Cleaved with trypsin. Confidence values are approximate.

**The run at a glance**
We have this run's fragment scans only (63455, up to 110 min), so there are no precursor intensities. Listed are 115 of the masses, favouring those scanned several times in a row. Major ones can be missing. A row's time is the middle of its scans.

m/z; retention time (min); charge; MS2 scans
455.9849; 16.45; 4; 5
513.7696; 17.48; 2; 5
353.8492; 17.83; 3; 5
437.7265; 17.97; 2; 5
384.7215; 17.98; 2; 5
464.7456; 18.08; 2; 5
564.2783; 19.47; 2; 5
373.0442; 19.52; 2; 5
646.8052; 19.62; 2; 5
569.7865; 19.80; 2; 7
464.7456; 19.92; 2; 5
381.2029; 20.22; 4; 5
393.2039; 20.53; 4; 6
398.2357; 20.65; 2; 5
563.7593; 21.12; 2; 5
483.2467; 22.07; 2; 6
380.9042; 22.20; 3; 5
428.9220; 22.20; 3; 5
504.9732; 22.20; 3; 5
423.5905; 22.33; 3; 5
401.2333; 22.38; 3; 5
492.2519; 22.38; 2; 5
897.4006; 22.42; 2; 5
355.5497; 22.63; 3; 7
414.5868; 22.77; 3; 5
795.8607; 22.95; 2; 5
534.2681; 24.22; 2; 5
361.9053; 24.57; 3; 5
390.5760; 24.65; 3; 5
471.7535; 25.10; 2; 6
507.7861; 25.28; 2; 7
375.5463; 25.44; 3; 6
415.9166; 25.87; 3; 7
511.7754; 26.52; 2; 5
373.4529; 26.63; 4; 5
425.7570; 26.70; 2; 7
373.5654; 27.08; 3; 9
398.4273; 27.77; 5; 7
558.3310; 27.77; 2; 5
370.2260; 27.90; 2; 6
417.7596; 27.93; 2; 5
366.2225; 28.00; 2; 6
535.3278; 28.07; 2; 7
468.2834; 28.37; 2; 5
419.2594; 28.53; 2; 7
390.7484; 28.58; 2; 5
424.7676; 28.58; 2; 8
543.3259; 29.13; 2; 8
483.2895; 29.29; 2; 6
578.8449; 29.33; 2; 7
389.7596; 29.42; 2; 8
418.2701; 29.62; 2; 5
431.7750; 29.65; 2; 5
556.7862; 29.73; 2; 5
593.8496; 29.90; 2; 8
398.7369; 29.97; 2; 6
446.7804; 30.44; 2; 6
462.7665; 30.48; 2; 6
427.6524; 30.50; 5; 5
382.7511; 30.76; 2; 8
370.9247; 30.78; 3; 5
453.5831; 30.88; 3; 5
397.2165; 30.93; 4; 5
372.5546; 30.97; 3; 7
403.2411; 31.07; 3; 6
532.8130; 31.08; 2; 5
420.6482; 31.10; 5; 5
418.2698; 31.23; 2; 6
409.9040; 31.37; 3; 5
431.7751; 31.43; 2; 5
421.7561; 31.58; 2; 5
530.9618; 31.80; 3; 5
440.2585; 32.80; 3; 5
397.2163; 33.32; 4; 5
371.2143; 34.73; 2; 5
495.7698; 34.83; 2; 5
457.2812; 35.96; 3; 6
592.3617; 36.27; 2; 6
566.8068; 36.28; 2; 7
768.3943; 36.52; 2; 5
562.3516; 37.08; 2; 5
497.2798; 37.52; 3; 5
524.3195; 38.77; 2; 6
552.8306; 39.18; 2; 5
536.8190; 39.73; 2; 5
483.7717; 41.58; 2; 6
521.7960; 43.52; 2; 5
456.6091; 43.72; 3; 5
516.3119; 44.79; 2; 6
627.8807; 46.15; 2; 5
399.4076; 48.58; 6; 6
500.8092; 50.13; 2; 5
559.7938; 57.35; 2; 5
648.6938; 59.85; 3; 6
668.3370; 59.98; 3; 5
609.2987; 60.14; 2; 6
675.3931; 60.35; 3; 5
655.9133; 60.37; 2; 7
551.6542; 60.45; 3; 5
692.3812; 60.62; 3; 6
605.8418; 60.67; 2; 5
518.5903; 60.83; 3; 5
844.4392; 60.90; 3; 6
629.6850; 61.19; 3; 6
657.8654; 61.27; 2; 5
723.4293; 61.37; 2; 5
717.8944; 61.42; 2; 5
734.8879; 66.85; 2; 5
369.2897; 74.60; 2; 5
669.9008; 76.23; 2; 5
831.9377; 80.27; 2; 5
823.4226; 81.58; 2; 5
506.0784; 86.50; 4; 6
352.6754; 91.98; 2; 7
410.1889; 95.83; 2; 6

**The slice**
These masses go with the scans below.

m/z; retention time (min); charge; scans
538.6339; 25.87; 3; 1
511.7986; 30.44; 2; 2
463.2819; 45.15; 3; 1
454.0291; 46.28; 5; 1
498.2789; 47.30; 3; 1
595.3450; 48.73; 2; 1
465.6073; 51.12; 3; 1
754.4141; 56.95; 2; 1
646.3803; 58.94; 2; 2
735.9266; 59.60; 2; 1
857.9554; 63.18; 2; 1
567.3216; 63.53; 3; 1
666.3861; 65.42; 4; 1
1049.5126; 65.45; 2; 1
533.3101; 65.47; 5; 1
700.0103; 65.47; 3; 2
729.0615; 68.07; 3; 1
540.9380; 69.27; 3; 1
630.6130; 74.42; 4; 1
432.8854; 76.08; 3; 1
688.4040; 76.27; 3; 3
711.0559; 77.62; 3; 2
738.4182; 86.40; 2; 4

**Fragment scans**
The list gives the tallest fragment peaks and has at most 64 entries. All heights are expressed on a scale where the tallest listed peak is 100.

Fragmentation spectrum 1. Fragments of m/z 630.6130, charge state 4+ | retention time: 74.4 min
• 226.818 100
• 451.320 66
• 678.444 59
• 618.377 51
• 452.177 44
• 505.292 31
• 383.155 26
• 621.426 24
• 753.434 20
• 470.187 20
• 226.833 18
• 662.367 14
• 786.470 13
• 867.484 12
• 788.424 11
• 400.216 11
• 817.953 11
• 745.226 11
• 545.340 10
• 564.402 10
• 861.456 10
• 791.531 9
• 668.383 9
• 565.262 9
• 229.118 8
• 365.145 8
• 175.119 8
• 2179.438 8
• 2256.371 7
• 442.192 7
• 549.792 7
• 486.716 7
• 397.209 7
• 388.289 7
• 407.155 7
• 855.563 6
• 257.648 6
Assignments:
- 175.119: y1
- 545.340: y5
- 788.424: y7
- 668.383: y9^2+
- 753.434: y11^2+
- 817.953: y12^2+
- 867.484: y13^2+
- 505.292: b2
- 618.377: b3
- 786.470: b5
- 397.209: internal PAVE
Peptide: [+304.2071]-AEIPAVEGLK[+304.2071]DNELTVGR
Reliability: 0.99

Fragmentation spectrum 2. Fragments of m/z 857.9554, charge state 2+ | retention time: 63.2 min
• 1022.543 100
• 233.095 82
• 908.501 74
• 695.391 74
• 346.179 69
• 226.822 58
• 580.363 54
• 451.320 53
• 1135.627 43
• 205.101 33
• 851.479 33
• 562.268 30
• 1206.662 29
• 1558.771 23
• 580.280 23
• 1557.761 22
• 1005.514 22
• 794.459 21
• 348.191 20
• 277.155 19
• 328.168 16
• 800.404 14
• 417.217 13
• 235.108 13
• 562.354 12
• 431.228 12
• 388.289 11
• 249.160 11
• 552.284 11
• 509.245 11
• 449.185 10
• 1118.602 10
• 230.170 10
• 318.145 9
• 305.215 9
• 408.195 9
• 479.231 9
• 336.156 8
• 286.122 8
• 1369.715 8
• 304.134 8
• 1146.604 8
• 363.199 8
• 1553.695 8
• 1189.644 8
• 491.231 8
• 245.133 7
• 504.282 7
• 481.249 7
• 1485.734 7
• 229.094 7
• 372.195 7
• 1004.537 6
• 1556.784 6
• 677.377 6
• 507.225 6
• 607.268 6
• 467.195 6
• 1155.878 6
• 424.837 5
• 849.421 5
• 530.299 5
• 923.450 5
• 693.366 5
Assignments:
- 451.320: y1
- 580.363: y2
- 695.391: y3
- 794.459: y4
- 851.479: y5
- 908.501: y6
- 1022.543: y7
- 1135.627: y8
- 1206.662: y9
- 233.095: b2
- 346.179: b3
- 509.245: b4
- 580.280: b5
- 693.366: b6
- 562.354: y2-H2O
- 677.377: y3-H2O
- 1004.537: y7-H2O
- 1005.514: y7-NH3
- 1118.602: y8-NH3
- 1189.644: y9-NH3
- 328.168: b3-H2O
- 491.231: b4-H2O
- 562.268: b5-H2O
- 205.101: a2
- 481.249: a4
- 552.284: a5
- 229.094: internal NGG
- 235.108: internal YA
- 245.133: internal ML
- 249.160: internal LY-CO
- 277.155: internal LY
- 348.191: internal LYA
- 408.195: internal MLY
- 479.231: internal MLYA
- 305.215: cleaved tag
Peptide: TMLYAINGGVDEK[+304.2071]
Reliability: 0.99

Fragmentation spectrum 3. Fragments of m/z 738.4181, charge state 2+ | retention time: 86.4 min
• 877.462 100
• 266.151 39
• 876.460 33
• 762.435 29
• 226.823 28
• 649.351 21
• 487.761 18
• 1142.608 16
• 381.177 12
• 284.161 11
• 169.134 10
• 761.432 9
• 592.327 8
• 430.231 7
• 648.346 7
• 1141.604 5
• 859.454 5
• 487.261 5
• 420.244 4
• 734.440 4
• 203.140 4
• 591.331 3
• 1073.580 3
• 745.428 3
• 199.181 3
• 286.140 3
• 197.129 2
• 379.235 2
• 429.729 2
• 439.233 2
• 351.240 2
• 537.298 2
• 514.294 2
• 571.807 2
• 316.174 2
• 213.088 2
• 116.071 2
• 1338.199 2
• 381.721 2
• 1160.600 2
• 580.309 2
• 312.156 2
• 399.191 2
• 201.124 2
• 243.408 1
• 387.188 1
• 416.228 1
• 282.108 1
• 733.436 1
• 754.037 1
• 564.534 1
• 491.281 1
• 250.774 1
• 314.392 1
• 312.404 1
Assignments:
- 203.140: y2
- 420.244: b1
- 491.281: b2
- 592.327: b3
- 649.351: b4
- 762.435: b5
- 877.462: b6
- 1073.580: b8
- 859.454: b6-H2O
- 1142.608: b9-H2O
- 734.440: a5
- 169.134: internal PV-CO
- 197.129: internal PV
- 201.124: internal SL
- 213.088: internal DP
- 266.151: internal PVS-H2O
- 284.161: internal PVS
- 286.140: internal GID
- 312.156: internal DPV
- 387.188: internal TGID
- 399.191: internal DPVS
Peptide: [+304.2071]-DATGIDPVSLIA
Reliability: 0.99

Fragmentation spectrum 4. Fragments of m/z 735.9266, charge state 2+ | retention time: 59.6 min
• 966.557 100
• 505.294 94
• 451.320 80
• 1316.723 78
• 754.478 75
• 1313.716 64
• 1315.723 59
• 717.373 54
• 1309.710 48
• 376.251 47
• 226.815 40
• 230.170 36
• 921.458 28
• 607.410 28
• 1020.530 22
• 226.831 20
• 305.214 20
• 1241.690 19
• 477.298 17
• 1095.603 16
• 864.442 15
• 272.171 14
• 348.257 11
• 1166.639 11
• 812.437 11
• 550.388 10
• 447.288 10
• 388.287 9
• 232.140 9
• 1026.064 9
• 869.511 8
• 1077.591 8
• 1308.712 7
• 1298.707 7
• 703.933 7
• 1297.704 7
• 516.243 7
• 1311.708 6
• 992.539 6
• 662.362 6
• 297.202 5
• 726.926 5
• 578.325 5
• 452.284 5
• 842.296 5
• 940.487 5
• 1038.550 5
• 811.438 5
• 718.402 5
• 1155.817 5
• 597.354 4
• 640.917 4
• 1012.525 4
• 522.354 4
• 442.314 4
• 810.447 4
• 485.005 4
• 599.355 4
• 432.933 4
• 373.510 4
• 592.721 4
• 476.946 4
Assignments:
- 451.320: y1
- 550.388: y2
- 607.410: y3
- 754.478: y4
- 869.511: y5
- 966.557: y6
- 1095.603: y7
- 376.251: b1
- 505.294: b2
- 717.373: b4
- 864.442: b5
- 921.458: b6
- 1020.530: b7
- 1077.591: y7-H2O
- 348.257: a1
- 477.298: a2
- 992.539: a7
- 726.926: prec-H2O^2+
- 516.243: internal PDFGV
- 305.214: cleaved tag
Peptide: [+304.2071]-AEPDFGVK[+304.2071]
Reliability: 0.99

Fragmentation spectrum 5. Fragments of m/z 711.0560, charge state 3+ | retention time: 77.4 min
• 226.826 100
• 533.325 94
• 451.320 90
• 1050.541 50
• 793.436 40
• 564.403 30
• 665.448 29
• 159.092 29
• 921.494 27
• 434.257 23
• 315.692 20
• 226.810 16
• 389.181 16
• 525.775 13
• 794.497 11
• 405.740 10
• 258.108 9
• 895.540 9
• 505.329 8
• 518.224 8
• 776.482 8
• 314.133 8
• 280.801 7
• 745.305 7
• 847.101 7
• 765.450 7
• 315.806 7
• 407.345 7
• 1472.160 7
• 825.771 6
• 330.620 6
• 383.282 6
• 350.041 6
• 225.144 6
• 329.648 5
Assignments:
- 451.320: y1
- 564.403: y2
- 665.448: y3
- 794.497: y4
- 895.540: y5
- 434.257: b1
- 533.325: b2
- 793.436: b4
- 921.494: b5
- 1050.541: b6
- 776.482: y4-H2O
- 505.329: a2
- 765.450: a4
- 258.108: internal QE
- 389.181: internal PYQ
- 518.224: internal PYQE
- 159.092: Imm-W
Peptide: [+304.2071]-EVPYQEWTETIK[+304.2071]
Reliability: 0.99

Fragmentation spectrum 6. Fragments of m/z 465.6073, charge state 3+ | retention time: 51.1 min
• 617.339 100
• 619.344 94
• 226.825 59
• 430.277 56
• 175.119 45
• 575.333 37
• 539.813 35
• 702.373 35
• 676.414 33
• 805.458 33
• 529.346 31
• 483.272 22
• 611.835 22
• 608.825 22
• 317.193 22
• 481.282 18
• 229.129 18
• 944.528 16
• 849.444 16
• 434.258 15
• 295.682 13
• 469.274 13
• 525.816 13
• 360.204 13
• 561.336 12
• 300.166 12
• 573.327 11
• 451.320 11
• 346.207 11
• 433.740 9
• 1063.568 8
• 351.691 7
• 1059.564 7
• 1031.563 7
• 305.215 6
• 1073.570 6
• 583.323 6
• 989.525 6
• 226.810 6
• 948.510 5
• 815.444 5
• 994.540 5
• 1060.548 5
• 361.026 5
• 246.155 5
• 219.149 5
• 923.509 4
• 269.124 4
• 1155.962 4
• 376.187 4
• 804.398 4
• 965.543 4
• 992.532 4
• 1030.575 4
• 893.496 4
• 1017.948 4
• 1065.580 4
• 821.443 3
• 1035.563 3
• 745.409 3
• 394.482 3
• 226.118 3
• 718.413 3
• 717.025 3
Assignments:
- 175.119: y1
- 246.155: y2
- 317.193: y3
- 430.277: y4
- 529.346: y5
- 676.414: y6
- 805.458: y7
- 481.282: y8^2+
- 434.258: b1
- 295.682: b2^2+
- 360.204: b3^2+
- 433.740: b4^2+
- 965.543: b5
- 483.272: b5^2+
- 539.813: b6^2+
- 575.333: b7^2+
- 229.129: y2-NH3
- 300.166: y3-NH3
- 944.528: y8-NH3
- 573.327: b2-NH3
- 702.373: b3-NH3
- 351.691: b3-NH3^2+
- 849.444: b4-NH3
- 948.510: b5-NH3
- 376.187: internal EFV
- 305.215: cleaved tag
Peptide: [+304.2071]-EREFVLAAR
Reliability: 0.99

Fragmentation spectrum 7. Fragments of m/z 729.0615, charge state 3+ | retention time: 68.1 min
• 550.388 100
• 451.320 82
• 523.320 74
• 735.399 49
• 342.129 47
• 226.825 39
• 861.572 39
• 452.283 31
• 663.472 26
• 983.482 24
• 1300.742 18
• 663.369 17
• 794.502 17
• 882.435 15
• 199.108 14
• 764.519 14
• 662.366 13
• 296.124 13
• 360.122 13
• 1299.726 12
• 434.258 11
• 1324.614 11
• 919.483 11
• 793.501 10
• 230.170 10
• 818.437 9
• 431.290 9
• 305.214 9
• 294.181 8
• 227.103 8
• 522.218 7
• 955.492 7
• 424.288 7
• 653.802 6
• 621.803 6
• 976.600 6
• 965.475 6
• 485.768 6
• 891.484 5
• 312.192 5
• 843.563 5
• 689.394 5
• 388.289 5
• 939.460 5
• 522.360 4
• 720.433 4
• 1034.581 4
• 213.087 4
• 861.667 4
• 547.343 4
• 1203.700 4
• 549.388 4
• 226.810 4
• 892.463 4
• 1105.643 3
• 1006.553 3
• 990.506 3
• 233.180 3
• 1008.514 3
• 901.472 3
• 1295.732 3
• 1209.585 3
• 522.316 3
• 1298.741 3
Assignments:
- 451.320: y1
- 550.388: y2
- 663.472: y3
- 764.519: y4
- 861.572: y5
- 431.290: y5^2+
- 976.600: y6
- 1105.643: y7
- 452.283: b1
- 523.320: b2
- 735.399: b4
- 882.435: b5
- 983.482: b6
- 1209.585: b8
- 1324.614: b9
- 843.563: y5-H2O
- 818.437: b5-CH4SO
- 919.483: b6-CH4SO
- 965.475: b6-H2O
- 424.288: a1
- 955.492: a6
- 199.108: internal TP
- 213.087: internal PD
- 227.103: internal PE
- 294.181: internal PTI-H2O
- 312.192: internal PTI
- 342.129: internal PED
- 360.122: internal PDM[+15.9949]
- 305.214: cleaved tag
Peptide: [+304.2071]-FAPDM[+15.9949]TPEDPTIVK[+304.2071]
Reliability: 0.99

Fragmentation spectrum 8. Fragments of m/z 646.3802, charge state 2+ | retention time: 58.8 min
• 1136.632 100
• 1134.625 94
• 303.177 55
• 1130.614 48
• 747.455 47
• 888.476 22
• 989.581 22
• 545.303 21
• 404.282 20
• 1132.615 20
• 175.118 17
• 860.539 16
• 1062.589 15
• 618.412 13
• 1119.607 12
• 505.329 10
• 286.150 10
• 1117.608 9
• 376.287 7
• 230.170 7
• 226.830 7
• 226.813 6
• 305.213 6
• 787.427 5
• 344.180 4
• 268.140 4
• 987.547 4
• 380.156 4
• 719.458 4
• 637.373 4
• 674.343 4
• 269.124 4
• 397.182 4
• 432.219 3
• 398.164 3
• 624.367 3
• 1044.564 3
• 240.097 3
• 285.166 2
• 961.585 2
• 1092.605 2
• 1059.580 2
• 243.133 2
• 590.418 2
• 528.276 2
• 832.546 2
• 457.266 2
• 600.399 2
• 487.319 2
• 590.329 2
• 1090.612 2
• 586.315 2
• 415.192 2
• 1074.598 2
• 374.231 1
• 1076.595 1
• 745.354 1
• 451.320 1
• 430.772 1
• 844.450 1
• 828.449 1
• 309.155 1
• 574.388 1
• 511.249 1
Assignments:
- 175.118: y1
- 303.177: y2
- 432.219: y3
- 545.303: y4
- 674.343: y5
- 787.427: y6
- 888.476: y7
- 404.282: b1
- 505.329: b2
- 618.412: b3
- 747.455: b4
- 860.539: b5
- 989.581: b6
- 285.166: y2-H2O
- 286.150: y2-NH3
- 415.192: y3-NH3
- 528.276: y4-NH3
- 487.319: b2-H2O
- 600.399: b3-H2O
- 376.287: a1
- 590.418: a3
- 719.458: a4
- 832.546: a5
- 961.585: a6
- 637.373: prec-H2O^2+
- 243.133: internal LE
- 344.180: internal TLE
- 457.266: internal TLEI
- 305.213: cleaved tag
Peptide: [+304.2071]-VTLEIEQR
Reliability: 0.99

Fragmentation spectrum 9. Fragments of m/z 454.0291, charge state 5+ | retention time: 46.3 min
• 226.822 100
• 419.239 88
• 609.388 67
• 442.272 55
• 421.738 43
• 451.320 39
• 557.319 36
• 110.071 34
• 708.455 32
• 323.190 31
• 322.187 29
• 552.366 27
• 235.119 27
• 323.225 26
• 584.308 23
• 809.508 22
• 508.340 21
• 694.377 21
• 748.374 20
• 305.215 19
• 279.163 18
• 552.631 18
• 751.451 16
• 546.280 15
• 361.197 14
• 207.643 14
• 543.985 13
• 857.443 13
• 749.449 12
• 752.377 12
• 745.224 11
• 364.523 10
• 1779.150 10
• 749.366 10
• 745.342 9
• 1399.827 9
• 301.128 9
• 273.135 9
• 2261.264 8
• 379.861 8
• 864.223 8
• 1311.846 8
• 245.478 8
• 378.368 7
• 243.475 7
Assignments:
- 361.197: y2
- 557.319: y4
- 279.163: y4^2+
- 694.377: y5
- 857.443: y6
- 546.280: y8^2+
- 364.523: y8^3+
- 442.272: b1
- 421.738: b5^2+
- 110.071: Imm-H
- 305.215: cleaved tag
Peptide: [+304.2071]-HIATDM[+15.9949]ADPHYHPVWR
Reliability: 0.90

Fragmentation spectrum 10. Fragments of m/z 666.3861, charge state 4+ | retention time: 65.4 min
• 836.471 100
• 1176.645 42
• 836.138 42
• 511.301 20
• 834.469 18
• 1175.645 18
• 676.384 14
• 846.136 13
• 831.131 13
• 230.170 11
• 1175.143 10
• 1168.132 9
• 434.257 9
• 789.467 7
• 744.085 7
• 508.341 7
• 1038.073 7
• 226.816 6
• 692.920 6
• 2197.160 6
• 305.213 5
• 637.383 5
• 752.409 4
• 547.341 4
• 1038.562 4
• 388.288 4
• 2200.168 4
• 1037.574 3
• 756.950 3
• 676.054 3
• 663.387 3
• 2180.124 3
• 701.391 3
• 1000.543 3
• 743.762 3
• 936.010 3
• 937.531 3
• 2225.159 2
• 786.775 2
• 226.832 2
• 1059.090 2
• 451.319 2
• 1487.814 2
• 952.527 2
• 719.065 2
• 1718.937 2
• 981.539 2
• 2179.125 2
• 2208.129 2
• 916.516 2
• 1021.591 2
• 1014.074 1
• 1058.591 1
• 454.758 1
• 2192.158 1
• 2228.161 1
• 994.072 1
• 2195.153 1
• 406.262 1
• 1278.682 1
Assignments:
- 451.319: y1
- 508.341: y2
- 637.383: y3
- 752.409: y4
- 454.758: y5^2+
- 1021.591: y6
- 511.301: y6^2+
- 937.531: y10^2+
- 994.072: y11^2+
- 1058.591: y12^2+
- 743.762: y13^3+
- 434.257: b1
- 547.341: b2
- 676.384: b3
- 789.467: b4
- 952.527: b5
- 692.920: b6^2+
- 756.950: b7^2+
- 676.054: b11^3+
- 719.065: b12^3+
- 406.262: a1
- 305.213: cleaved tag
- 1059.090: y12^2+ M+1
Peptide: [+304.2071]-EIEIYK[+304.2071]QELRDEGK[+304.2071]
Reliability: 0.99

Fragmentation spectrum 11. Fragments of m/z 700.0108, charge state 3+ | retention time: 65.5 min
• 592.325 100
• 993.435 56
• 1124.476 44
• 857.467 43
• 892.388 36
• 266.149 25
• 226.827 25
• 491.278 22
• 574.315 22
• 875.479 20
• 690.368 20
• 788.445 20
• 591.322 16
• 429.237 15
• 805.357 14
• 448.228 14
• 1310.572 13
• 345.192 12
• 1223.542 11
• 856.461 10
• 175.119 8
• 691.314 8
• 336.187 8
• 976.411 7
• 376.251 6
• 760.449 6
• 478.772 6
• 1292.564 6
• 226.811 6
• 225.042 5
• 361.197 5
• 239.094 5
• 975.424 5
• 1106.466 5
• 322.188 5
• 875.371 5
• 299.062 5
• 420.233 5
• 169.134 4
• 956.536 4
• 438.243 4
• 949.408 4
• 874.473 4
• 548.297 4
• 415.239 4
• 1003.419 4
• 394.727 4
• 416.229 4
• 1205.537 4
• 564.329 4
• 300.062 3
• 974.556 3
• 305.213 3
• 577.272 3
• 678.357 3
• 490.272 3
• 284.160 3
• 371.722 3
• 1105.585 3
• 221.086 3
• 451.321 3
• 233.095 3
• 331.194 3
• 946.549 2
Assignments:
- 175.119: y1
- 361.197: y2
- 448.228: y3
- 577.272: y4
- 691.314: y5
- 805.357: y6
- 892.388: y7
- 993.435: y8
- 1124.476: y9
- 1223.542: y10
- 1310.572: y11
- 376.251: b1
- 491.278: b2
- 592.325: b3
- 788.445: b5
- 875.479: b6
- 1105.585: b8
- 975.424: y8-H2O
- 976.411: y8-NH3
- 1106.466: y9-H2O
- 1205.537: y10-H2O
- 1292.564: y11-H2O
- 574.315: b3-H2O
- 857.467: b6-H2O
- 956.536: b7-H2O
- 564.329: a3
- 760.449: a5
- 233.095: internal MT
- 266.149: internal PVS-H2O
- 284.160: internal PVS
- 305.213: cleaved tag
Peptide: [+304.2071]-ADTPVSVMTSNNESWR
Reliability: 0.99

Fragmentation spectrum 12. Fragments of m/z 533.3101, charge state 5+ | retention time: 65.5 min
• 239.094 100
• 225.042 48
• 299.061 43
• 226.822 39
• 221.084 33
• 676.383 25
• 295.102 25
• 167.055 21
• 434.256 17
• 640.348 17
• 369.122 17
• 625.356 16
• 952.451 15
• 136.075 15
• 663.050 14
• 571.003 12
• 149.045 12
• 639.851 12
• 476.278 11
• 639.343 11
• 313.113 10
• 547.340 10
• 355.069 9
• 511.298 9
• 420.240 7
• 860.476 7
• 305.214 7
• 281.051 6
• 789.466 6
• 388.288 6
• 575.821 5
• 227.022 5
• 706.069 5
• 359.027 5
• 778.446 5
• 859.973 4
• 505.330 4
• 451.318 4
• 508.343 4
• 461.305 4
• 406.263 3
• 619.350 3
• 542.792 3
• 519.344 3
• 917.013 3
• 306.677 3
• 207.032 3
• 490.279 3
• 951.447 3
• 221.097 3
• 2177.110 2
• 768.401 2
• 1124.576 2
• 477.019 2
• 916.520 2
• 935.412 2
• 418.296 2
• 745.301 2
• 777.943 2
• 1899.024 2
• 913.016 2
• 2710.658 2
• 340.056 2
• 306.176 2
The same neutral mass as scan 10, at another charge and at about the same time. The peaks in common include that scan's b1, b2, b3, b4, y1, y2 and y6^2+.
Assignments:
- 451.318: y1
- 508.343: y2
- 511.298: y6^2+
- 575.821: y7^2+
- 639.851: y8^2+
- 571.003: y9^3+
- 625.356: y10^3+
- 663.050: y11^3+
- 706.069: y12^3+
- 434.256: b1
- 547.340: b2
- 676.383: b3
- 789.466: b4
- 406.263: a1
- 519.344: a2
- 136.075: Imm-Y
- 305.214: cleaved tag
- 640.348: y8^2+ M+1
Peptide: [+304.2071]-EIEIYK[+304.2071]QELRDEGK[+304.2071]
Reliability: 0.99

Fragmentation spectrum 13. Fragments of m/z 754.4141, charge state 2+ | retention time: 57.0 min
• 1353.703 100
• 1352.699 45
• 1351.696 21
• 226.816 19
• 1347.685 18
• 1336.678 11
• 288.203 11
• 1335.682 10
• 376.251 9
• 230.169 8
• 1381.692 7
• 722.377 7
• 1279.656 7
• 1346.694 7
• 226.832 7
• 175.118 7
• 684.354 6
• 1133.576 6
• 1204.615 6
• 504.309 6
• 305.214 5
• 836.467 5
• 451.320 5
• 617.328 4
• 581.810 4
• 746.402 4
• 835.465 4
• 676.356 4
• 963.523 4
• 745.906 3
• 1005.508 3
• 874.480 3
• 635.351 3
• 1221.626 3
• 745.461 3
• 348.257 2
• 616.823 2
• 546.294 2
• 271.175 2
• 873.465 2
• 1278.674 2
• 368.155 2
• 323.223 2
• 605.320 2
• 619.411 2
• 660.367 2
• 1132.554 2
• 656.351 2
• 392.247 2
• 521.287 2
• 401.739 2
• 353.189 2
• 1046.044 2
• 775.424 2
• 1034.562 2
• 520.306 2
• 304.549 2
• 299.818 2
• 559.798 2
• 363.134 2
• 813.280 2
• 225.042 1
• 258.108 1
Assignments:
- 175.118: y1
- 288.203: y2
- 376.251: b1
- 504.309: b2
- 635.351: b3
- 722.377: b4
- 835.465: b5
- 963.523: b6
- 271.175: y2-NH3
- 348.257: a1
- 745.906: prec-NH3^2+
- 305.214: cleaved tag
- 746.402: prec-NH3^2+ M+1
Peptide: [+304.2071]-AQMSLQQELR
Reliability: 0.90

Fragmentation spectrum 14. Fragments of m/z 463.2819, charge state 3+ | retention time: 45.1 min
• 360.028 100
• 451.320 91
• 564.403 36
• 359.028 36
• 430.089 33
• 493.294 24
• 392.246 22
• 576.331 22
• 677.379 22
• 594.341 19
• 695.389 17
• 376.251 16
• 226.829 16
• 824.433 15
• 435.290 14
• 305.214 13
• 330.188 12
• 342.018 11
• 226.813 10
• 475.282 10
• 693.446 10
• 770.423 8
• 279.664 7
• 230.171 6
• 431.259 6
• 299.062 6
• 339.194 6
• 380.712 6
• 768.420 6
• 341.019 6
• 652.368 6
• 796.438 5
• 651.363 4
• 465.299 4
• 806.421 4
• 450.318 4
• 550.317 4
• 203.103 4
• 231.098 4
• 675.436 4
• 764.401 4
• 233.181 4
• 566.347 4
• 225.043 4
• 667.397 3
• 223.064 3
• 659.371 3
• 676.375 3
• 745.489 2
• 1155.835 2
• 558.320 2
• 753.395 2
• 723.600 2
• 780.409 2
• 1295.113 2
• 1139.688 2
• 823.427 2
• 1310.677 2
Assignments:
- 451.320: y1
- 564.403: y2
- 693.446: y3
- 392.246: b1
- 493.294: b2
- 594.341: b3
- 695.389: b4
- 824.433: b5
- 675.436: y3-H2O
- 475.282: b2-H2O
- 576.331: b3-H2O
- 677.379: b4-H2O
- 806.421: b5-H2O
- 465.299: a2
- 566.347: a3
- 667.397: a4
- 796.438: a5
- 203.103: internal TT
- 231.098: internal TE
- 305.214: cleaved tag
Peptide: [+304.2071]-STTTELK[+304.2071]
Reliability: 0.99

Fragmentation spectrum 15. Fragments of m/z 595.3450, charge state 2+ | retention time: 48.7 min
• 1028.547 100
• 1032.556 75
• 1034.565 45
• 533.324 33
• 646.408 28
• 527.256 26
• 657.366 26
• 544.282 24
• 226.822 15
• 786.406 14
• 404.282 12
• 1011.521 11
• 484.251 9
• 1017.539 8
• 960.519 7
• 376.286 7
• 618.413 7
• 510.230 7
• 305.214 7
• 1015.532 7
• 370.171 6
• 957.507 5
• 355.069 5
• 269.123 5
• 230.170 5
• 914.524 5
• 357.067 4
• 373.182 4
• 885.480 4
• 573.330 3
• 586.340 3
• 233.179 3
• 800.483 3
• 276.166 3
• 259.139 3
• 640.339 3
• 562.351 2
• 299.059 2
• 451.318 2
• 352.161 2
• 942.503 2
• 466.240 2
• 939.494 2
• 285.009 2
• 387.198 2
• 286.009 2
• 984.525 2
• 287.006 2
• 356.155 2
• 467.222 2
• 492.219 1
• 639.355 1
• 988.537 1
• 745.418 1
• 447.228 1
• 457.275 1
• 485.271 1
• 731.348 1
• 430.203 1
Assignments:
- 276.166: y2
- 447.228: y4
- 544.282: y5
- 657.366: y6
- 786.406: y7
- 404.282: b1
- 533.324: b2
- 646.408: b3
- 800.483: b5
- 914.524: b6
- 259.139: y2-NH3
- 373.182: y3-NH3
- 430.203: y4-NH3
- 527.256: y5-NH3
- 639.355: y6-H2O
- 640.339: y6-NH3
- 376.286: a1
- 618.413: a3
- 586.340: prec-H2O^2+
- 269.123: internal PGN
- 370.171: internal PGNT
- 305.214: cleaved tag
Peptide: [+304.2071]-VEIPGNTR
Reliability: 0.99

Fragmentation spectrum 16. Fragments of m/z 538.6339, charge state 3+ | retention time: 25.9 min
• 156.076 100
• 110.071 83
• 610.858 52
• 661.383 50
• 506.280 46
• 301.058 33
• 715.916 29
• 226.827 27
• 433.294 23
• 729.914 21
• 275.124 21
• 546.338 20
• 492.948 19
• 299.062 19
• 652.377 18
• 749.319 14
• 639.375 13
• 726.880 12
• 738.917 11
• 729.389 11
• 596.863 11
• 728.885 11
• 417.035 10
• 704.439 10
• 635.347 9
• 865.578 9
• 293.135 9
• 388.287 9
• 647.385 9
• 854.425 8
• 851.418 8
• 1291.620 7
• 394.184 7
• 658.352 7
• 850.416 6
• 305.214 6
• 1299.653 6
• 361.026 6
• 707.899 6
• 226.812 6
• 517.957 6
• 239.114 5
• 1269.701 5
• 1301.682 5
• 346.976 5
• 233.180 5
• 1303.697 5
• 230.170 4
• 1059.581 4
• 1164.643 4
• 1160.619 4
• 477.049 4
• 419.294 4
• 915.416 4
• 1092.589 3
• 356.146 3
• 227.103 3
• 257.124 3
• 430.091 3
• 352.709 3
Assignments:
- 156.076: y1
- 293.135: y2
- 394.184: y3
- 749.319: y6
- 865.578: b2
- 433.294: b2^2+
- 546.338: b4^2+
- 610.858: b5^2+
- 661.383: b6^2+
- 729.914: b7^2+
- 275.124: y2-H2O
- 652.377: b6-H2O^2+
- 227.103: internal PE
- 239.114: internal TH
- 356.146: internal PEE
- 110.071: Imm-H
- 305.214: cleaved tag
Peptide: [+304.2071]-QK[+304.2071]PEETHH
Reliability: 0.95

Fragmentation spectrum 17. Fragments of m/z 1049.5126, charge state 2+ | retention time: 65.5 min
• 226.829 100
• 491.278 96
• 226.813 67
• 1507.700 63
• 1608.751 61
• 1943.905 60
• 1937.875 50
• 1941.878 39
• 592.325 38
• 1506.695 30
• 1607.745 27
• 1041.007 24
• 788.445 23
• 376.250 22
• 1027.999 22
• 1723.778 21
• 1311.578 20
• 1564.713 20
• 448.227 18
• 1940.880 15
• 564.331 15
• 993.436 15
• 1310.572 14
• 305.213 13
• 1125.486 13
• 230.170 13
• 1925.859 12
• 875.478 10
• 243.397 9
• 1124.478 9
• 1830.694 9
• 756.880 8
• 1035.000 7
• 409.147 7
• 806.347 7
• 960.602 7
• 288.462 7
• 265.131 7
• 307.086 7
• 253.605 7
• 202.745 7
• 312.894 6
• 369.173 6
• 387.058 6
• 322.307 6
Same neutral mass as scan 11, at another charge and at about the same time. Recurring here: scan 11's b2, b3, b5, b6, y3, y8, y9 and y11.
Assignments:
- 448.227: y3
- 993.436: y8
- 1124.478: y9
- 1310.572: y11
- 1506.695: y13
- 1607.745: y14
- 376.250: b1
- 491.278: b2
- 592.325: b3
- 788.445: b5
- 875.478: b6
- 564.331: a3
- 1041.007: prec-NH3^2+
- 305.213: cleaved tag
- 1311.578: y11 M+1
Peptide: [+304.2071]-ADTPVSVMTSNNESWR
Reliability: 0.99

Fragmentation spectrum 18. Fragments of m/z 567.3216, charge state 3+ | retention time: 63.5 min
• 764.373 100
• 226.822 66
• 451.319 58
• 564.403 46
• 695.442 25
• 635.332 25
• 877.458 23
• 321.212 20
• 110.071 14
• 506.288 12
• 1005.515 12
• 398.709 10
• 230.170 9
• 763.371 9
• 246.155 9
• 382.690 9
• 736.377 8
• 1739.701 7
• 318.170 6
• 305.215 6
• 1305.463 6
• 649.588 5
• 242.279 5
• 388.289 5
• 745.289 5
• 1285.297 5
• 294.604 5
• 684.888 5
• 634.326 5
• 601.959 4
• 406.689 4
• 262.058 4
Assignments:
- 451.319: y1
- 564.403: y2
- 695.442: y3
- 506.288: b2
- 635.332: b3
- 764.373: b4
- 877.458: b5
- 1005.515: b6
- 736.377: a4
- 305.215: cleaved tag
Peptide: [+304.2071]-SNEEIQMLK[+304.2071]
Reliability: 0.99

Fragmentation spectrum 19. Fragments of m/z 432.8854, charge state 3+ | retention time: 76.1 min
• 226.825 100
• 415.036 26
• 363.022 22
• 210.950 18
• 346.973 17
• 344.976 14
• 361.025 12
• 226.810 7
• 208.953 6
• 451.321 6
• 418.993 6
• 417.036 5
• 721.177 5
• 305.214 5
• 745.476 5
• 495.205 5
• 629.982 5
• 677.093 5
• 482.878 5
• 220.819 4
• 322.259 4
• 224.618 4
Assignments: nothing assigned
Peptide: not identified

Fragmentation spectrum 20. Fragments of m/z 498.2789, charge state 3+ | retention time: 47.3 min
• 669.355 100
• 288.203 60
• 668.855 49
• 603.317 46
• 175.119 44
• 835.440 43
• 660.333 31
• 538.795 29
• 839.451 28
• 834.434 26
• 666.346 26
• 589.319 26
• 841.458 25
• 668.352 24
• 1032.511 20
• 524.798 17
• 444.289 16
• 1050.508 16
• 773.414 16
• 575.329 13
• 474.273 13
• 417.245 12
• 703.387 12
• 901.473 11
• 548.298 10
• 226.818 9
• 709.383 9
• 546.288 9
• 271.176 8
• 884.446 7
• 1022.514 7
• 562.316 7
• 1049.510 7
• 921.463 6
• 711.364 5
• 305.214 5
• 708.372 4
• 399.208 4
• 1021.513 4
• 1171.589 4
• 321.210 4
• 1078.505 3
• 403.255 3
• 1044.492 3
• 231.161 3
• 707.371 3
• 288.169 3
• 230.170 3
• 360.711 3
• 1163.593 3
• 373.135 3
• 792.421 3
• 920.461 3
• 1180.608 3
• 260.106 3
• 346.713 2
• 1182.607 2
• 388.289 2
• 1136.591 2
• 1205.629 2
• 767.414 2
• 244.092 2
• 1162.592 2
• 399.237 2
Assignments:
- 175.119: y1
- 288.203: y2
- 417.245: y3
- 546.288: y4
- 660.333: y5
- 773.414: y6
- 901.473: y7
- 1032.511: y8
- 231.161: b1^2+
- 360.711: b3^2+
- 474.273: b5^2+
- 538.795: b6^2+
- 1205.629: b7
- 603.317: b7^2+
- 271.176: y2-NH3
- 399.237: y3-H2O
- 884.446: y7-NH3
- 575.329: b2-NH3
- 288.169: b2-NH3^2+
- 703.387: b3-NH3
- 373.135: internal NEE
- 305.214: cleaved tag
Peptide: [+304.2071]-RMQLNEELR
Reliability: 0.99

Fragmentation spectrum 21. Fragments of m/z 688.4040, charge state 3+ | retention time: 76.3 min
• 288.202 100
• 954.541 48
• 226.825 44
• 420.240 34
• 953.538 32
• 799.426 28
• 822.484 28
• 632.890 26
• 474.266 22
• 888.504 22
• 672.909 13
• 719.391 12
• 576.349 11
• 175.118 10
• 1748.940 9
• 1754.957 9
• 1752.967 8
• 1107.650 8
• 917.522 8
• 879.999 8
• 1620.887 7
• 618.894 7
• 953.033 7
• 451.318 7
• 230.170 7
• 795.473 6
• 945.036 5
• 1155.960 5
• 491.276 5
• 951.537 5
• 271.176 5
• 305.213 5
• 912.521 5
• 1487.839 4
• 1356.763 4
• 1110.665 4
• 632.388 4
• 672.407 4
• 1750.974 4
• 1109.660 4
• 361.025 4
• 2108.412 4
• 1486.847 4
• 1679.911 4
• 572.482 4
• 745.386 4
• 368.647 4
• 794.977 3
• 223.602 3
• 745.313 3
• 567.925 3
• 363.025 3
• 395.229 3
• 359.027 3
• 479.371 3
Assignments:
- 175.118: y1
- 288.202: y2
- 474.266: y4
- 799.426: y7
- 912.521: y8
- 672.909: y9^2+
- 822.484: y12^2+
- 420.240: b1
- 491.276: b2
- 719.391: b4
- 576.349: b5^2+
- 632.890: b6^2+
- 795.473: b9^2+
- 888.504: b11^2+
- 945.036: b12^2+
- 271.176: y2-NH3
- 672.407: b7-H2O^2+
- 305.213: cleaved tag
Peptide: [+304.2071]-N[+0.9840]ALDK[+304.2071]IPLDADLR
Reliability: 0.99

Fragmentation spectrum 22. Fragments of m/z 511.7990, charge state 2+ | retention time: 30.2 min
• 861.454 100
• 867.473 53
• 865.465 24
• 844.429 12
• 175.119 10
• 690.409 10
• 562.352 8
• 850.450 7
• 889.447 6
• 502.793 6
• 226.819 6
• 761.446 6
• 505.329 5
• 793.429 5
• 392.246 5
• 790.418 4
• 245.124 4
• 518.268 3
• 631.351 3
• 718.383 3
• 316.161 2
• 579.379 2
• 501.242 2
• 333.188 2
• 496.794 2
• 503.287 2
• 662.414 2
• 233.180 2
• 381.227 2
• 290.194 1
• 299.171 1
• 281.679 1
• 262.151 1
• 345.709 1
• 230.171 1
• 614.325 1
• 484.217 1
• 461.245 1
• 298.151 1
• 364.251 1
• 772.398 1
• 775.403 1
Assignments:
- 175.119: y1
- 262.151: y2
- 333.188: y3
- 461.245: y4
- 518.268: y5
- 631.351: y6
- 392.246: b1
- 505.329: b2
- 562.352: b3
- 690.409: b4
- 761.446: b5
- 245.124: y2-NH3
- 316.161: y3-NH3
- 501.242: y5-NH3
- 614.325: y6-NH3
- 364.251: a1
- 662.414: a4
- 502.793: prec-H2O^2+
- 503.287: prec-NH3^2+
- 299.171: internal LGQ
Peptide: [+304.2071]-SLGQASR
Reliability: 0.65
Could also be: [+304.2071]-SIGQASR (0.35)
Leucine and isoleucine cannot be told apart here.

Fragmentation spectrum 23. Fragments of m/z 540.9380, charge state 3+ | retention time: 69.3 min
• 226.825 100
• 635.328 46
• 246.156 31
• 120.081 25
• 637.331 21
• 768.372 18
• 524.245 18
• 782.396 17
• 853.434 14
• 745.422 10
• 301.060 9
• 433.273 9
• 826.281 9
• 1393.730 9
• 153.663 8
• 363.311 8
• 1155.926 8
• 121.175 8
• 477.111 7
Assignments:
- 246.156: y2
- 524.245: y4
- 637.331: y5
- 768.372: y6
- 433.273: b1
- 635.328: b3
- 782.396: b4
- 853.434: b5
- 120.081: Imm-F
Peptide: [+304.2071]-QSDFAMIYDAR
Reliability: 0.99

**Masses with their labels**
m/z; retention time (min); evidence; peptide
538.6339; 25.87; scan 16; [+304.2071]-QK[+304.2071]PEETHH
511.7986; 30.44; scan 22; [+304.2071]-SLGQASR (I or L uncertain)
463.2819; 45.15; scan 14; [+304.2071]-STTTELK[+304.2071]
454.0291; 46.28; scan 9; [+304.2071]-HIATDM[+15.9949]ADPHYHPVWR
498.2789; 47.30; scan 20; [+304.2071]-RMQLNEELR
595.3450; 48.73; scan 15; [+304.2071]-VEIPGNTR
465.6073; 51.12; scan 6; [+304.2071]-EREFVLAAR
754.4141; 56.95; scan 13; [+304.2071]-AQMSLQQELR
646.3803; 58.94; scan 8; [+304.2071]-VTLEIEQR
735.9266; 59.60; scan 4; [+304.2071]-AEPDFGVK[+304.2071]
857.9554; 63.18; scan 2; TMLYAINGGVDEK[+304.2071]
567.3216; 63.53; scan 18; [+304.2071]-SNEEIQMLK[+304.2071]
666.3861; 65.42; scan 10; [+304.2071]-EIEIYK[+304.2071]QELRDEGK[+304.2071]
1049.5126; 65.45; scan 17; [+304.2071]-ADTPVSVMTSNNESWR
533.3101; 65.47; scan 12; [+304.2071]-EIEIYK[+304.2071]QELRDEGK[+304.2071]
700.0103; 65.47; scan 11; [+304.2071]-ADTPVSVMTSNNESWR
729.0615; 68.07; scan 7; [+304.2071]-FAPDM[+15.9949]TPEDPTIVK[+304.2071]
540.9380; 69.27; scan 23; [+304.2071]-QSDFAMIYDAR
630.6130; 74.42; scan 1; [+304.2071]-AEIPAVEGLK[+304.2071]DNELTVGR
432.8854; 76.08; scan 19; unassigned
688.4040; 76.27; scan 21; [+304.2071]-N[+0.9840]ALDK[+304.2071]IPLDADLR
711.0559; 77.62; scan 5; [+304.2071]-EVPYQEWTETIK[+304.2071]
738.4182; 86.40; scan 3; [+304.2071]-DATGIDPVSLIA